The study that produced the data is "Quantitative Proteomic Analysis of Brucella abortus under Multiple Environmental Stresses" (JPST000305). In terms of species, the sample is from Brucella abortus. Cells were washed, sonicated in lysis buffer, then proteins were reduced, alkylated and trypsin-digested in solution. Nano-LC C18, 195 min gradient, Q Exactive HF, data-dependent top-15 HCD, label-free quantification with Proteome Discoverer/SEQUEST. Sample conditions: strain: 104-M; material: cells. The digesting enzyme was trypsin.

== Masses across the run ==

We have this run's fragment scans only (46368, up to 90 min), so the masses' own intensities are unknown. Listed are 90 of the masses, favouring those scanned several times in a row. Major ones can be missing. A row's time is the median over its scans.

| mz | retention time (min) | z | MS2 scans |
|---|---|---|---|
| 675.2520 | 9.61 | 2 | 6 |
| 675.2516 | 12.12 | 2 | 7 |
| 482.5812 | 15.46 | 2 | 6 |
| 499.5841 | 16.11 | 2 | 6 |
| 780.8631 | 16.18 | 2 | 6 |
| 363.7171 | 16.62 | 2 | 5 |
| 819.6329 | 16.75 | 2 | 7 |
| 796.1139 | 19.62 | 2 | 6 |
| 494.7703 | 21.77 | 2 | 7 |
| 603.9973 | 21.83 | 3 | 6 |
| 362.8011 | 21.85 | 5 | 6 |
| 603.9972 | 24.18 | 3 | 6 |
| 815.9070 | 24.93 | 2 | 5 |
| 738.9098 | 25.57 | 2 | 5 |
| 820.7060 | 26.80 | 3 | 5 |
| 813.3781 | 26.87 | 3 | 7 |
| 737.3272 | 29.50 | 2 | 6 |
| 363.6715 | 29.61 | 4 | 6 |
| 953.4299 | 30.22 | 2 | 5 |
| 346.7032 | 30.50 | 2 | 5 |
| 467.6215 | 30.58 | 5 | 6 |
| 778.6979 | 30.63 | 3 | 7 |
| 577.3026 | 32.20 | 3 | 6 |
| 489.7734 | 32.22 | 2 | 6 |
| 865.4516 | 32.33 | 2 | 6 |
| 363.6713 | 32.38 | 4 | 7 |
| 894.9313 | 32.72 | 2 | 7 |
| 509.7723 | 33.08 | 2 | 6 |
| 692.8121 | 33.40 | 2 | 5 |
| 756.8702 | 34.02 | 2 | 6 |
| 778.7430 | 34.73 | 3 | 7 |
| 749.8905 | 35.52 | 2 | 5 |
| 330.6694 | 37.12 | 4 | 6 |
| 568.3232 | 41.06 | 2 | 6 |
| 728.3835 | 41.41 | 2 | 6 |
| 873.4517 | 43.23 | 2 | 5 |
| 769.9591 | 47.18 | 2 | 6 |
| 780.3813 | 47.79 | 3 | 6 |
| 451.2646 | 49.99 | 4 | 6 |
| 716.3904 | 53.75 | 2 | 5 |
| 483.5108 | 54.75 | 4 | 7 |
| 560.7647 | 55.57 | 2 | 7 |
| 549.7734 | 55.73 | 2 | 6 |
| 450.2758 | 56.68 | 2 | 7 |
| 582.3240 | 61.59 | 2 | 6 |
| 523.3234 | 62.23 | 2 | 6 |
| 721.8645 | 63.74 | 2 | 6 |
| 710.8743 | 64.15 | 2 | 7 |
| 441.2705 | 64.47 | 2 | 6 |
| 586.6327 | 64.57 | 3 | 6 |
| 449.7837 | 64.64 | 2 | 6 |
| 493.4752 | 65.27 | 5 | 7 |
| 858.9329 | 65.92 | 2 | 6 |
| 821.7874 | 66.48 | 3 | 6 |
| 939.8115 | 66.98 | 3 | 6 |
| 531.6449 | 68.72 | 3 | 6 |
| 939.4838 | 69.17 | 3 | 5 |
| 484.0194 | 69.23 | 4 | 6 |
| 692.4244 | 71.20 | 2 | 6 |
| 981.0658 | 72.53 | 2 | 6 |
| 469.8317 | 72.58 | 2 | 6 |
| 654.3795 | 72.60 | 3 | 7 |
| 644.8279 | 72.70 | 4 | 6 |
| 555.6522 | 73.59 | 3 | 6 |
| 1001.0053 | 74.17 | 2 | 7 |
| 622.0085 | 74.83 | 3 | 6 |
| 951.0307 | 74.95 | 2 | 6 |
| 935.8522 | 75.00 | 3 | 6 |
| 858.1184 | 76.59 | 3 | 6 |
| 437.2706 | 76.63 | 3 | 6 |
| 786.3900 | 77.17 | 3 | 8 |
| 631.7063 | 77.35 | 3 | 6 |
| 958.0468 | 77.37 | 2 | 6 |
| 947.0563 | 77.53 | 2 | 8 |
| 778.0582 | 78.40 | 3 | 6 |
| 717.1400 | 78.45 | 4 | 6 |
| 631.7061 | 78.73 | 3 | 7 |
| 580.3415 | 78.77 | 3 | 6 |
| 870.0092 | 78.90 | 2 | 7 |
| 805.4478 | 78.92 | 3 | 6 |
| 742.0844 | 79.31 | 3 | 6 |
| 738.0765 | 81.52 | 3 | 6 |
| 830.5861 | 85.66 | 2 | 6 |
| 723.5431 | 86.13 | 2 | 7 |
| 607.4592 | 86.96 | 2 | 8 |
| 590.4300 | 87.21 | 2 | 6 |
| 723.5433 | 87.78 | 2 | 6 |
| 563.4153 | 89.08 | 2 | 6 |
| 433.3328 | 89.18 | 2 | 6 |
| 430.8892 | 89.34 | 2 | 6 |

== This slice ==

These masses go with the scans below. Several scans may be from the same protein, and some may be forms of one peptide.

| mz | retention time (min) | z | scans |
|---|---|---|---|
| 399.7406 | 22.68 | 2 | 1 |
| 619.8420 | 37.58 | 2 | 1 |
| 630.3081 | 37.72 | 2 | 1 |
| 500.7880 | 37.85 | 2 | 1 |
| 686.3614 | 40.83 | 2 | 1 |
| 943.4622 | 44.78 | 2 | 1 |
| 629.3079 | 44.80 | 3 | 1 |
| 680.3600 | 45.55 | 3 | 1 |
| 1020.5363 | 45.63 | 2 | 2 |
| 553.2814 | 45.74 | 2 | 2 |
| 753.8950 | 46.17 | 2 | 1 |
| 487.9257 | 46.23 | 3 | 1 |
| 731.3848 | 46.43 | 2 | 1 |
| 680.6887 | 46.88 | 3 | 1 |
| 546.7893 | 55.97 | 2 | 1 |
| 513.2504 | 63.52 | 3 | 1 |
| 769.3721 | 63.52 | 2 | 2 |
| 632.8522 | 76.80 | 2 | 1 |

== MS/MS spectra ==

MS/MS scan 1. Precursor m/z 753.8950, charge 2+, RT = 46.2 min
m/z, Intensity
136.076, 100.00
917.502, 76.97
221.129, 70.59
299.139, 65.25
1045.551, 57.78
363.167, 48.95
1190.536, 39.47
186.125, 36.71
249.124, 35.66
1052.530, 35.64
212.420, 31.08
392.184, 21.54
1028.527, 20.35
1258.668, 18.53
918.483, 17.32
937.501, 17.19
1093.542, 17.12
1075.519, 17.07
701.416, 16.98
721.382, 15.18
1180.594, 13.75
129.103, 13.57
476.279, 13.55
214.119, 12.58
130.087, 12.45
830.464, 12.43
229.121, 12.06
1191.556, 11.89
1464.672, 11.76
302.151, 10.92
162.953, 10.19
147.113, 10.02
Best hit: TFNVQSEGVVEAVK [high]
Annotation: 129.103 y(1)-H2O, 130.087 y(1)-NH3, 147.113 y(1), 186.125 int NV-CO, 214.119 int NV, 221.129 a(2), 229.121 int VE, 249.124 b(2), 363.167 b(3), 701.416 y(7), 830.464 y(8), 917.502 y(9), 1028.527 y(10)-NH3, 1045.551 y(10), 1258.668 y(12)

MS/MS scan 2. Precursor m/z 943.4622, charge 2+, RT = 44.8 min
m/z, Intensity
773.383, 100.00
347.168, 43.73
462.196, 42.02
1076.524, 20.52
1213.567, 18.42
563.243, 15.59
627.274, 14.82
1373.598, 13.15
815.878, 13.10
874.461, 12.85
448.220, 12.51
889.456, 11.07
Best hit: LAASGLC(cam)HSDLSVIN(deam)GDR [fairly high]
Annotation: 347.168 y(3), 462.196 y(4), 815.878 y(15)²⁺, 874.461 y(8), 1076.524 y(10), 1213.567 y(11), 1373.598 y(12)

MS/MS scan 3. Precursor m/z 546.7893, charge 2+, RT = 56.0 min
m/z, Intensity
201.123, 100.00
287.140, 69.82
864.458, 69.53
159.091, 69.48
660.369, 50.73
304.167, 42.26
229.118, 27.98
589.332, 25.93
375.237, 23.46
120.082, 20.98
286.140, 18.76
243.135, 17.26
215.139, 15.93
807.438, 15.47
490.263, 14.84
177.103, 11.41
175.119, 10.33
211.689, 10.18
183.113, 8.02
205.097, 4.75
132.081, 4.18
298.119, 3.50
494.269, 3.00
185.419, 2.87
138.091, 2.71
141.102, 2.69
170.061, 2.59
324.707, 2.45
Best hit: DLGFAVDSIR [high]
Annotation: 120.082 imm. F, 175.119 y(1), 177.103 int GF-CO, 201.123 a(2), 205.097 int GF, 229.118 b(2), 286.140 b(3), 375.237 y(3), 490.263 y(4), 589.332 y(5), 660.369 y(6), 807.438 y(7), 864.458 y(8)

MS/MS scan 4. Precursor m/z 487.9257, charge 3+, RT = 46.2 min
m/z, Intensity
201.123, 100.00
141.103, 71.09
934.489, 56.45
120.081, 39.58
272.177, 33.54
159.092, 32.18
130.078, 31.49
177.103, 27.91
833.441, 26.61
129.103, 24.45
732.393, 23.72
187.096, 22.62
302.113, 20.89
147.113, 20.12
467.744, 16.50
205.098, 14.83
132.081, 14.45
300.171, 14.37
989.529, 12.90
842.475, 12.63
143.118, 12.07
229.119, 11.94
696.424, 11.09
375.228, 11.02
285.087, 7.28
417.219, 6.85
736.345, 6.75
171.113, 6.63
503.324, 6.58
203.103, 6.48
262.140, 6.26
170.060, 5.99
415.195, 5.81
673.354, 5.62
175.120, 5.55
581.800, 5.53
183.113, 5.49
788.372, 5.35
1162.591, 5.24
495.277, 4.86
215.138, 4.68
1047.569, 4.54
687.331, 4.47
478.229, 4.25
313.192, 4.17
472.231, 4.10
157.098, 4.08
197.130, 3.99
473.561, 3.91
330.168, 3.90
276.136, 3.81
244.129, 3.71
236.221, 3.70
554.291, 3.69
Best hit: LWDITTNDKLDK [high]
Annotation: 129.103 y(1)-H2O, 147.113 y(1), 159.092 imm. W, 244.129 y(2)-H2O, 262.140 y(2), 272.177 a(2), 300.171 b(2), 330.168 int DIT, 375.228 y(3), 415.195 b(3), 417.219 y(7)²⁺, 467.744 y(8)²⁺, 503.324 y(4), 581.800 y(10)²⁺, 732.393 y(6), 833.441 y(7), 934.489 y(8), 1047.569 y(9), 1162.591 y(10)

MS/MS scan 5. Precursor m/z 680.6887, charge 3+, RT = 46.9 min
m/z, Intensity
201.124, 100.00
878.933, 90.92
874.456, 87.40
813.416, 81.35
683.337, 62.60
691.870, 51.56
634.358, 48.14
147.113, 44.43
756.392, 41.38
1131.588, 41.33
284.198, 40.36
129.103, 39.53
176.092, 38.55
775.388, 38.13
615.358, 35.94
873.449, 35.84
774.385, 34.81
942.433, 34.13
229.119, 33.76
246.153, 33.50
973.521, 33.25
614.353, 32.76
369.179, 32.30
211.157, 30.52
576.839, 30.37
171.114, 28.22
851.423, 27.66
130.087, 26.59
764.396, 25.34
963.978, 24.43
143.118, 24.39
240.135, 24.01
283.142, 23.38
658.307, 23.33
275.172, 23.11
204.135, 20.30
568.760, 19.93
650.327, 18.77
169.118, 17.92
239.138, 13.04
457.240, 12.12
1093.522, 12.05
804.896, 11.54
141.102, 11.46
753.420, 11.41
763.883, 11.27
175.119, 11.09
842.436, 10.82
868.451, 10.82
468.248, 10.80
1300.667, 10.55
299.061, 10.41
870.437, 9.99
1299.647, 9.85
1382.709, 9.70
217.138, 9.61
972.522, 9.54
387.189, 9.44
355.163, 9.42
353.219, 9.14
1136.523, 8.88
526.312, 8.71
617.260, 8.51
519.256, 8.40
Best hit: LGIMNEN(deam)DTPRPSGPTLVK [high]
Annotation: 129.103 y(1)-H2O, 130.087 y(1)-NH3, 143.118 a(2), 147.113 y(1), 171.114 b(2), 284.198 b(3), 526.312 y(10)²⁺, 576.839 y(11)²⁺, 634.358 y(12)²⁺, 691.870 y(13)²⁺, 756.392 y(14)²⁺, 804.896 y(15)-NH3²⁺, 813.416 y(15)²⁺, 878.933 y(16)²⁺, 963.978 y(18)²⁺

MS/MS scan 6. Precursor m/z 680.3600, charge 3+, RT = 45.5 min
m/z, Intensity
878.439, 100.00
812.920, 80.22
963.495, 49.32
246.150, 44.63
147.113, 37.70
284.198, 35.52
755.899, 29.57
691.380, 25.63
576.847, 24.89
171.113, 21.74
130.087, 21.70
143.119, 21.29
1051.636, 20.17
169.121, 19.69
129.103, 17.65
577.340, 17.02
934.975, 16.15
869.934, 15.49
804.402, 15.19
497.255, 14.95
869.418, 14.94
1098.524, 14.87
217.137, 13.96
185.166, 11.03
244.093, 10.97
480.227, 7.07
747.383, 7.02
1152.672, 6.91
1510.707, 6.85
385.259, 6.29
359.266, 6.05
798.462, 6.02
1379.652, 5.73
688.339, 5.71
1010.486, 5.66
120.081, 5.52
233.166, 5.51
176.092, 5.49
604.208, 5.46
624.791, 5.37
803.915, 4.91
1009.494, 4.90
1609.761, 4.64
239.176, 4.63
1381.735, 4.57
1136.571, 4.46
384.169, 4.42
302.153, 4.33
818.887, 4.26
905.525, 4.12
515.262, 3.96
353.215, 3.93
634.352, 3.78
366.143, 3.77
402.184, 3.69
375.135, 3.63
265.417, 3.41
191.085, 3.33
Against scan 5, the neutral mass is about 0.99 Da lighter. Shared peaks include scan 5's b(2), b(3), y(1), y(11)²⁺ and y(12)²⁺. Shifted by that mass, divided by the ion's charge: scan 5's y(13)²⁺ to 691.380, y(14)²⁺ to 755.899, y(15)²⁺ to 812.920, y(16)²⁺ to 878.439, y(18)²⁺ to 963.495.
Best hit: LGIMNENDTPRPSGPTLVK [high]
Annotation: 129.103 y(1)-H2O, 130.087 y(1)-NH3, 143.119 a(2), 147.113 y(1), 171.113 b(2), 244.093 int NE, 284.198 b(3), 302.153 int GIM, 359.266 y(3), 375.135 int MNE, 576.847 y(11)²⁺, 634.352 y(12)²⁺, 691.380 y(13)²⁺, 747.383 y(14)-NH3²⁺, 755.899 y(14)²⁺, 798.462 y(8), 803.915 y(15)-H2O²⁺, 804.402 y(15)-NH3²⁺, 812.920 y(15)²⁺, 869.934 y(16)-NH3²⁺, 878.439 y(16)²⁺, 934.975 y(17)²⁺, 963.495 y(18)²⁺, 1051.636 y(10), 1152.672 y(11), 1381.735 y(13)

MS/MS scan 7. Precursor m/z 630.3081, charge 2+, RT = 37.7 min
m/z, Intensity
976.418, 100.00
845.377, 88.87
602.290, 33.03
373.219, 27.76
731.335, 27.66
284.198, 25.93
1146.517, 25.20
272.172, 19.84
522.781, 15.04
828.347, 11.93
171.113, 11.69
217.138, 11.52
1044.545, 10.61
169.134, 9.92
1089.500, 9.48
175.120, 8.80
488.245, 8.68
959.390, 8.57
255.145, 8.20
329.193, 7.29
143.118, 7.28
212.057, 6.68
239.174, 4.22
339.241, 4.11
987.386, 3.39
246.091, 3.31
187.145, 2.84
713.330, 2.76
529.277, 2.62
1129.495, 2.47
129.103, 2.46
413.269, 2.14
Compared with scan 6, the neutral mass is about 779.46 Da lighter. The peaks in common include scan 6's b(2) and b(3). Shifted by that mass: that scan's y(10) to 272.172 (y(2) here), y(11) to 373.219 (y(3) here), y(13) to 602.290 (y(5) here).
Best hit: LGIMNENDTPR [high]
Annotation: 143.118 a(2), 171.113 b(2), 175.120 y(1), 246.091 int MN, 255.145 y(2)-NH3, 272.172 y(2), 284.198 b(3), 373.219 y(3), 488.245 y(4), 529.277 b(5), 602.290 y(5), 713.330 y(6)-H2O, 731.335 y(6), 828.347 y(7)-NH3, 845.377 y(7), 959.390 y(8)-NH3, 976.418 y(8), 1089.500 y(9), 1129.495 y(10)-NH3, 1146.517 y(10)

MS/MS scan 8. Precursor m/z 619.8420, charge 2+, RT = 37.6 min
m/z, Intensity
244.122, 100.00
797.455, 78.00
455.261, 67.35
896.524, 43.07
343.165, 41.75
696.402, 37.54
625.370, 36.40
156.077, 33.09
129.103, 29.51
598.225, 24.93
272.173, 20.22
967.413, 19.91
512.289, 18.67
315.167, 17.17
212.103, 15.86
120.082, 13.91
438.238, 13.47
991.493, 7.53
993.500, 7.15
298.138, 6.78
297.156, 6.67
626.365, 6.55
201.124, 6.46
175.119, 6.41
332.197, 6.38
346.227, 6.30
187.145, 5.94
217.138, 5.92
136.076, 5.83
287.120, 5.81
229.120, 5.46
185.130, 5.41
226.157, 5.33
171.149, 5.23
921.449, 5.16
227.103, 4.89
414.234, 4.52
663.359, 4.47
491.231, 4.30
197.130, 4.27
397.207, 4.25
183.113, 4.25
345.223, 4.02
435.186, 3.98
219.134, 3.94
Best hit: GGEVVTAGLPNPK [fairly high]
Annotation: 129.103 y(1)-H2O, 183.113 int VT-H2O, 201.124 int VT, 212.103 int PN, 226.157 y(2)-H2O, 229.120 int EV, 315.167 a(4), 343.165 b(4), 438.238 y(4)-NH3, 455.261 y(4), 625.370 y(6), 696.402 y(7), 797.455 y(8), 896.524 y(9)

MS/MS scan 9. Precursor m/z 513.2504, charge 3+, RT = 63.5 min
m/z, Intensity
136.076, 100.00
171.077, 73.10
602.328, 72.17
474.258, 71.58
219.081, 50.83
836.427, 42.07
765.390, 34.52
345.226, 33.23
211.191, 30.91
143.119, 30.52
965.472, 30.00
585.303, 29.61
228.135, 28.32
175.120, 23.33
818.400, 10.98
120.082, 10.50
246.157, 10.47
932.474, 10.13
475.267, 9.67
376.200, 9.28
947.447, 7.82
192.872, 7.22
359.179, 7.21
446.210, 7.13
Best hit: DMGGLVEAYQEVAR [high]
Annotation: 136.076 imm. Y, 175.120 y(1), 219.081 a(2), 228.135 int GGL, 246.157 y(2), 345.226 y(3), 359.179 int MGGL, 585.303 y(5)-NH3, 602.328 y(5), 765.390 y(6), 836.427 y(7), 965.472 y(8)

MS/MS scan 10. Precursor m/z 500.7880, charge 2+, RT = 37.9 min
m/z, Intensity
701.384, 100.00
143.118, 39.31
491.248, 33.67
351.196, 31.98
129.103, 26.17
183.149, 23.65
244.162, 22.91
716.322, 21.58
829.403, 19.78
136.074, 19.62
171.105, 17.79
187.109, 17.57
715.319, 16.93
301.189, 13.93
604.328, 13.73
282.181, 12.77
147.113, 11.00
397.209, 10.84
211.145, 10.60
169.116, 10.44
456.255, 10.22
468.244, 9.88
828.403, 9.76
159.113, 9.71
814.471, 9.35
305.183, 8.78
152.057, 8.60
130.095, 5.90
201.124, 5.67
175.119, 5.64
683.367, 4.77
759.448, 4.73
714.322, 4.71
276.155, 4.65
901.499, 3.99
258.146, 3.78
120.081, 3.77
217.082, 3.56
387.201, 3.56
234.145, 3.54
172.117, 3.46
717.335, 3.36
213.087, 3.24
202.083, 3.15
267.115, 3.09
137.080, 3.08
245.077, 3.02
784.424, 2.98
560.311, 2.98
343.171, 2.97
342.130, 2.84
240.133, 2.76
Best hit: VSIPIGEASK [high]
Annotation: 129.103 y(1)-H2O, 147.113 y(1), 159.113 a(2), 183.149 int IP-CO, 187.109 b(2), 201.124 int SI, 211.145 int IP, 234.145 y(2), 282.181 b(3)-H2O, 305.183 y(3), 351.196 y(7)²⁺, 397.209 int PIGE, 468.244 int PIGEA, 491.248 y(5), 604.328 y(6), 683.367 y(7)-H2O, 701.384 y(7), 814.471 y(8), 901.499 y(9)

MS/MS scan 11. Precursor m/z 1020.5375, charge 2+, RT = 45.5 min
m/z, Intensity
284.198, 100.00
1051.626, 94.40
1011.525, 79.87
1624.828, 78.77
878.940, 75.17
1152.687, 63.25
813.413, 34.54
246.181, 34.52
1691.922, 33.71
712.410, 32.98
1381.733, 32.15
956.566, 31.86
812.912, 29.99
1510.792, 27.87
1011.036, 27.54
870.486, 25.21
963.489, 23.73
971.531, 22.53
Best hit: LGIMNENDTPRPSGPTLVK selected as M+1 [fairly high]
Annotation: 246.181 y(2), 284.198 b(3), 812.912 y(15)²⁺, 813.413 y(15)²⁺ iso1, 963.489 y(18)²⁺, 1011.036 parent-H2O²⁺, 1011.525 parent-NH3²⁺, 1051.626 y(10), 1152.687 y(11), 1381.733 y(13), 1510.792 y(14), 1624.828 y(15)

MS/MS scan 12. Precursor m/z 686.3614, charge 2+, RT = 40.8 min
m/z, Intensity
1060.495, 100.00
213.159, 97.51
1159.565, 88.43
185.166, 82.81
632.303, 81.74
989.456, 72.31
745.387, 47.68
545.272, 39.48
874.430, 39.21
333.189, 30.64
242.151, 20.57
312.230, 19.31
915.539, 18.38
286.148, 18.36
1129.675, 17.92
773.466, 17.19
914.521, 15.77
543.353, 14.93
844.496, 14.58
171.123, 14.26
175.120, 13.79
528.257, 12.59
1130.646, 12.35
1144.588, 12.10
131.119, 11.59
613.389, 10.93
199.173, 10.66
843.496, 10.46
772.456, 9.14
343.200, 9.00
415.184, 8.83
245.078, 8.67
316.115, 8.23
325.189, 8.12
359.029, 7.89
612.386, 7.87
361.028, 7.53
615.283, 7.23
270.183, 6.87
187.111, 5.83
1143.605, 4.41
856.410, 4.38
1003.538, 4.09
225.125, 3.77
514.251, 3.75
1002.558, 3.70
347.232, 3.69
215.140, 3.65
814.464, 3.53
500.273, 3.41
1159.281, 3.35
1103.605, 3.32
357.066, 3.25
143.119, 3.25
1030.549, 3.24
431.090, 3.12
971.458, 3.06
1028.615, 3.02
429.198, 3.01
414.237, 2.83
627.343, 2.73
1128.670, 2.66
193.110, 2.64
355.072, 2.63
Best hit: IVVADEISPDSAR [high]
Annotation: 175.120 y(1), 185.166 a(2), 213.159 b(2), 245.078 int DE, 270.183 int VVA, 312.230 b(3), 316.115 int ADE, 333.189 y(3), 415.184 int VADE, 429.198 int ADEI, 545.272 y(5), 627.343 b(6), 632.303 y(6), 745.387 y(7), 874.430 y(8), 989.456 y(9), 1060.495 y(10), 1159.565 y(11)
Probably mixed in: IQTLAAGATPVTVK, 2+, precursor 685.41. Ions: 242.151 b(2), 343.200 b(3), 347.232 y(3), 543.353 y(5), 772.456 y(8), 843.496 y(9), 1128.670 y(12)

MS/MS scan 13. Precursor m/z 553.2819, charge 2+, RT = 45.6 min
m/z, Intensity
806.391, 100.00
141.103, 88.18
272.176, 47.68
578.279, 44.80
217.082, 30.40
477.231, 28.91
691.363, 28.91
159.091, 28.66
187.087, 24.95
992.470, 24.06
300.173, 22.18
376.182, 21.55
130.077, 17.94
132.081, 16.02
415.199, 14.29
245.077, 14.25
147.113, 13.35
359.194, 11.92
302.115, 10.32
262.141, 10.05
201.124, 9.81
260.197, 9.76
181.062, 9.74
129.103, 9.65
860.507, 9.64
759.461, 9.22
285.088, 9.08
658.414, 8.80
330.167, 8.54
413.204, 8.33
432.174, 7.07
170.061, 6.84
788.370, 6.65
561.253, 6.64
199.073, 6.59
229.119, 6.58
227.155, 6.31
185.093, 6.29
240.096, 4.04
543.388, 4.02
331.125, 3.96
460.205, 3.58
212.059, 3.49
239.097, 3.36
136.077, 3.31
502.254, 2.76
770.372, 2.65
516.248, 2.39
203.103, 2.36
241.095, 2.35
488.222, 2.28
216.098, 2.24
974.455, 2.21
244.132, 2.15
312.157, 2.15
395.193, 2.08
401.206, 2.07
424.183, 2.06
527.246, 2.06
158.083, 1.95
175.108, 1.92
Against scan 4, the neutral mass is about 356.21 Da lighter. The peaks in common include scan 4's b(2), b(3), y(1) and y(2). Moved by the same mass: scan 4's y(6) to 376.182 (y(3) here), y(7) to 477.231 (y(4) here), y(8) to 578.279 (y(5) here), y(9) to 691.363 (y(6) here), y(10) to 806.391 (y(7) here).
Best hit: LWDITTNDK [high]
Annotation: 129.103 y(1)-H2O, 147.113 y(1), 159.091 imm. W, 175.108 int TT-CO, 185.093 int TT-H2O, 201.124 int DI-CO, 203.103 int TT, 216.098 int TN, 229.119 int DI, 244.132 y(2)-H2O, 262.141 y(2), 272.176 a(2), 300.173 b(2), 302.115 int WD, 312.157 int DIT-H2O, 330.167 int DIT, 331.125 int TND, 376.182 y(3), 415.199 b(3), 432.174 int TTND, 460.205 y(4)-NH3, 477.231 y(4), 488.222 y(8)-NH3²⁺, 516.248 int WDIT, 561.253 y(5)-NH3, 578.279 y(5), 691.363 y(6), 806.391 y(7), 974.455 y(8)-H2O, 992.470 y(8)
Probably mixed in: DETTDLAVLK, 2+, precursor 552.79. Ions: 245.077 b(2), 260.197 y(2), 543.388 y(5), 658.414 y(6), 759.461 y(7), 860.507 y(8)

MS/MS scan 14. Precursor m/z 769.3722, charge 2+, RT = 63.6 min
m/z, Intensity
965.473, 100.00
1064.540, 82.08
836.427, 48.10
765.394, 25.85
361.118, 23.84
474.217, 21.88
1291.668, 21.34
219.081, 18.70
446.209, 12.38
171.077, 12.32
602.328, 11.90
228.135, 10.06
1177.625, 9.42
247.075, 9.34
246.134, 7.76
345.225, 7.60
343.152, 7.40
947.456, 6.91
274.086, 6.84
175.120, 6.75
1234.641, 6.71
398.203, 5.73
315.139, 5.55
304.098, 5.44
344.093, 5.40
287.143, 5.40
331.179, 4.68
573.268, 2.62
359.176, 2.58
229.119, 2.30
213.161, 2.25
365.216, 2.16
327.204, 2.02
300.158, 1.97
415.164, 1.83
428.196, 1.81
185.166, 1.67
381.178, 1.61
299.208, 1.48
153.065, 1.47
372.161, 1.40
The same neutral mass as scan 9, in a different charge state and at about the same time. Recurring here: scan 9's y(1), y(3), y(5), y(6), y(7) and y(8).
Best hit: DMGGLVEAYQEVAR [high]
Annotation: 175.120 y(1), 185.166 int LV-CO, 213.161 int LV, 219.081 a(2), 228.135 int GGL, 229.119 int VE, 247.075 b(2), 300.158 int VEA, 304.098 b(3), 327.204 int GGLV, 345.225 y(3), 359.176 int MGGL, 361.118 b(4), 573.268 b(6), 602.328 y(5), 765.394 y(6), 836.427 y(7), 947.456 y(8)-H2O, 965.473 y(8), 1064.540 y(9), 1177.625 y(10), 1234.641 y(11), 1291.668 y(12)

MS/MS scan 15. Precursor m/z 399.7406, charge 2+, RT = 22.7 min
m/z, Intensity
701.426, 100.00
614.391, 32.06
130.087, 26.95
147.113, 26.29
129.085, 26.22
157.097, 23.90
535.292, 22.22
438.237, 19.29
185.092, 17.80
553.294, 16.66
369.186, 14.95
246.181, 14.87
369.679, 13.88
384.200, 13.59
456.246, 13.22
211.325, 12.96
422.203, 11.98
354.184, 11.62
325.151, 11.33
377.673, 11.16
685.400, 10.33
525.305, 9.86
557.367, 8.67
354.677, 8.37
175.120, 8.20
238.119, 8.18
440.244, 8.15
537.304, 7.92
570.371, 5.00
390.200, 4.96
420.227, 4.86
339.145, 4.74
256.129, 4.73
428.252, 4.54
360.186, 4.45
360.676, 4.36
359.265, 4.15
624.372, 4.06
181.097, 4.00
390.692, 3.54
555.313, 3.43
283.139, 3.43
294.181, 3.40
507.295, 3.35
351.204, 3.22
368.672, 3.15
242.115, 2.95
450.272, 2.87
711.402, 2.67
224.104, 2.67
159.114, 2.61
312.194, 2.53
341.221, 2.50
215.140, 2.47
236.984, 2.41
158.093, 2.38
Best hit: PSGPTLVK [high]
Annotation: 130.087 y(1)-NH3, 147.113 y(1), 157.097 a(2), 185.092 b(2), 215.140 int TL, 224.104 b(3)-H2O, 238.119 int GPT-H2O, 242.115 b(3), 246.181 y(2), 256.129 int GPT, 294.181 int PTL-H2O, 312.194 int PTL, 359.265 y(3), 422.203 b(5)-H2O, 525.305 a(6), 535.292 b(6)-H2O, 553.294 b(6), 557.367 y(5), 614.391 y(6), 701.426 y(7)

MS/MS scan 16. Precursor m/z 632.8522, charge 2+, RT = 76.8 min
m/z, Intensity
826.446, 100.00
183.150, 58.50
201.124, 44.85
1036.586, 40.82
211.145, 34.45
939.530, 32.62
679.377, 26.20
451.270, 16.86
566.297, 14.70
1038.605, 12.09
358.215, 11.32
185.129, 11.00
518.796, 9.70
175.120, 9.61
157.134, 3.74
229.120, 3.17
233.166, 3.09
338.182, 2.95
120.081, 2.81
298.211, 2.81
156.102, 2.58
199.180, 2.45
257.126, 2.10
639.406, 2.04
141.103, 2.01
Best hit: DIPLFLDLYR [high]
Annotation: 120.081 imm. F, 175.120 y(1), 183.150 int IP-CO, 201.124 a(2), 211.145 int IP, 229.120 b(2), 338.182 y(2), 358.215 int PLF, 451.270 y(3), 518.796 y(8)²⁺, 566.297 y(4), 679.377 y(5), 826.446 y(6), 939.530 y(7), 1036.586 y(8)

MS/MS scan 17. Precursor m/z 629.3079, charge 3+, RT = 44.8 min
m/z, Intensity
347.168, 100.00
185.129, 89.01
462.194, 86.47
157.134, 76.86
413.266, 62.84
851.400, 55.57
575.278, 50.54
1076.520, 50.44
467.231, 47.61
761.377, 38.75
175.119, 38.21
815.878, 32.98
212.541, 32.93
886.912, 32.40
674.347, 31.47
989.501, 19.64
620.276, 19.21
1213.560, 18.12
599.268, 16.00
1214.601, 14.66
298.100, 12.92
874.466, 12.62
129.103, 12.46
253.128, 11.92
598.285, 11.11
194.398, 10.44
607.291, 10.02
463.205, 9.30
The same neutral mass as scan 2, at another charge and at about the same time. Shared peaks include scan 2's y(3), y(4), y(8), y(10) and y(15)²⁺.
Best hit: LAASGLC(cam)HSDLSVIN(deam)GDR [high]
Annotation: 157.134 a(2), 175.119 y(1), 185.129 b(2), 347.168 y(3), 462.194 y(4), 575.278 y(5), 598.285 y(11)-H2O²⁺, 607.291 y(11)²⁺, 674.347 y(6), 761.377 y(7), 815.878 y(15)²⁺, 851.400 y(16)²⁺, 874.466 y(8), 886.912 y(17)²⁺, 989.501 y(9), 1076.520 y(10)

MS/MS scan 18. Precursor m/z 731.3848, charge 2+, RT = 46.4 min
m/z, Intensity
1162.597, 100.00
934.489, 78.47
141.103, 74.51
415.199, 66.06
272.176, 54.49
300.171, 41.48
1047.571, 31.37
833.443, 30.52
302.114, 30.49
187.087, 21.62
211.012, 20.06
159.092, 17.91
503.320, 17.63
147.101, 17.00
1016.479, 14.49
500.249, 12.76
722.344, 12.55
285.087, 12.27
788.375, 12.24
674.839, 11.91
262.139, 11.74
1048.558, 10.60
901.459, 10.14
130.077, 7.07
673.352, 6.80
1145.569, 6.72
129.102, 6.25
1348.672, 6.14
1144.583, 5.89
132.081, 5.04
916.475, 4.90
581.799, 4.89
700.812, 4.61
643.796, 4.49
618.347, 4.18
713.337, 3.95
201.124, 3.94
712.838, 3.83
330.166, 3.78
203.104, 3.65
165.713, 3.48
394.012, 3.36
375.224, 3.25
Same neutral mass as scan 4, at another charge and at about the same time. The peaks in common include scan 4's y(2), y(3), y(4), y(7), y(8), y(9), y(10) and y(10)²⁺.
Best hit: LWDITTNDKLDK [high]
Annotation: 129.102 y(1)-H2O, 159.092 imm. W, 203.104 int TT, 262.139 y(2), 272.176 a(2), 300.171 b(2), 302.114 int WD, 330.166 int DIT, 375.224 y(3), 415.199 b(3), 503.320 y(4), 581.799 y(10)²⁺, 618.347 y(5), 674.839 y(11)²⁺, 833.443 y(7), 916.475 y(8)-H2O, 934.489 y(8), 1047.571 y(9), 1144.583 y(10)-H2O, 1145.569 y(10)-NH3, 1162.597 y(10), 1348.672 y(11)

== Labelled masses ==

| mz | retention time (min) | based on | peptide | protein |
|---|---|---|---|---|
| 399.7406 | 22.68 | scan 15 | PSGPTLVK | purC |
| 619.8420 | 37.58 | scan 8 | GGEVVTAGLPNPK | Alcohol dehydrogenase, zinc-containing (Q577J1) |
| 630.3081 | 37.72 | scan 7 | LGIMNENDTPR | purC |
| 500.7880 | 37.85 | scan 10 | VSIPIGEASK | Transcriptional regulator, MerR family (Q57AP0) |
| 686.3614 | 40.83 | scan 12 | IVVADEISPDSAR | purC |
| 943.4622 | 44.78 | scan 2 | LAASGLC(cam)HSDLSVIN(deam)GDR | Alcohol dehydrogenase, zinc-containing (Q577J1) |
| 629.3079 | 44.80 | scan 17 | LAASGLC(cam)HSDLSVIN(deam)GDR | Alcohol dehydrogenase, zinc-containing (Q577J1) |
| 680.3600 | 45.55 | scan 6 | LGIMNENDTPRPSGPTLVK | purC |
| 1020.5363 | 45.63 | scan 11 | LGIMNENDTPRPSGPTLVK selected as M+1 | purC |
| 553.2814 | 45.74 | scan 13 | LWDITTNDK | purC |
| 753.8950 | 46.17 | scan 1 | TFNVQSEGVVEAVK | Alcohol dehydrogenase, zinc-containing (Q577J1) |
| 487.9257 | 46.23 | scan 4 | LWDITTNDKLDK | purC |
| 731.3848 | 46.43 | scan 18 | LWDITTNDKLDK | purC |
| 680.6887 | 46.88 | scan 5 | LGIMNEN(deam)DTPRPSGPTLVK | purC |
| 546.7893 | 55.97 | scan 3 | DLGFAVDSIR | Transcriptional regulator, MerR family (Q57AP0) |
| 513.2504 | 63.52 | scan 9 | DMGGLVEAYQEVAR | purC |
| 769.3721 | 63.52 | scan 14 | DMGGLVEAYQEVAR | purC |
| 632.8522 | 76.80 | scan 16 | DIPLFLDLYR | Alcohol dehydrogenase, zinc-containing (Q577J1) |

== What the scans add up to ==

- Scans 1, 2, 8, 16 and 17: 4 peptides of Alcohol dehydrogenase, zinc-containing (BruAb2_0800, Q577J1). These scans cover residues 42-59, 242-255, 285-297 and 327-336 of its 375 residues.
- Scans 3 and 10: 2 peptides of Transcriptional regulator, MerR family (BruAb1_1992, Q57AP0). These scans cover residues 2-11 and 58-67 of its 140 residues.
- Scans 4, 5, 6, 7, 9, 11, 12, 13, 14, 15 and 18: 7 peptides of Phosphoribosylaminoimidazole-succinocarboxamide synthase (purC, Q57DR3). These scans cover residues 191-215, 221-234 and 236-254 of its 254 residues.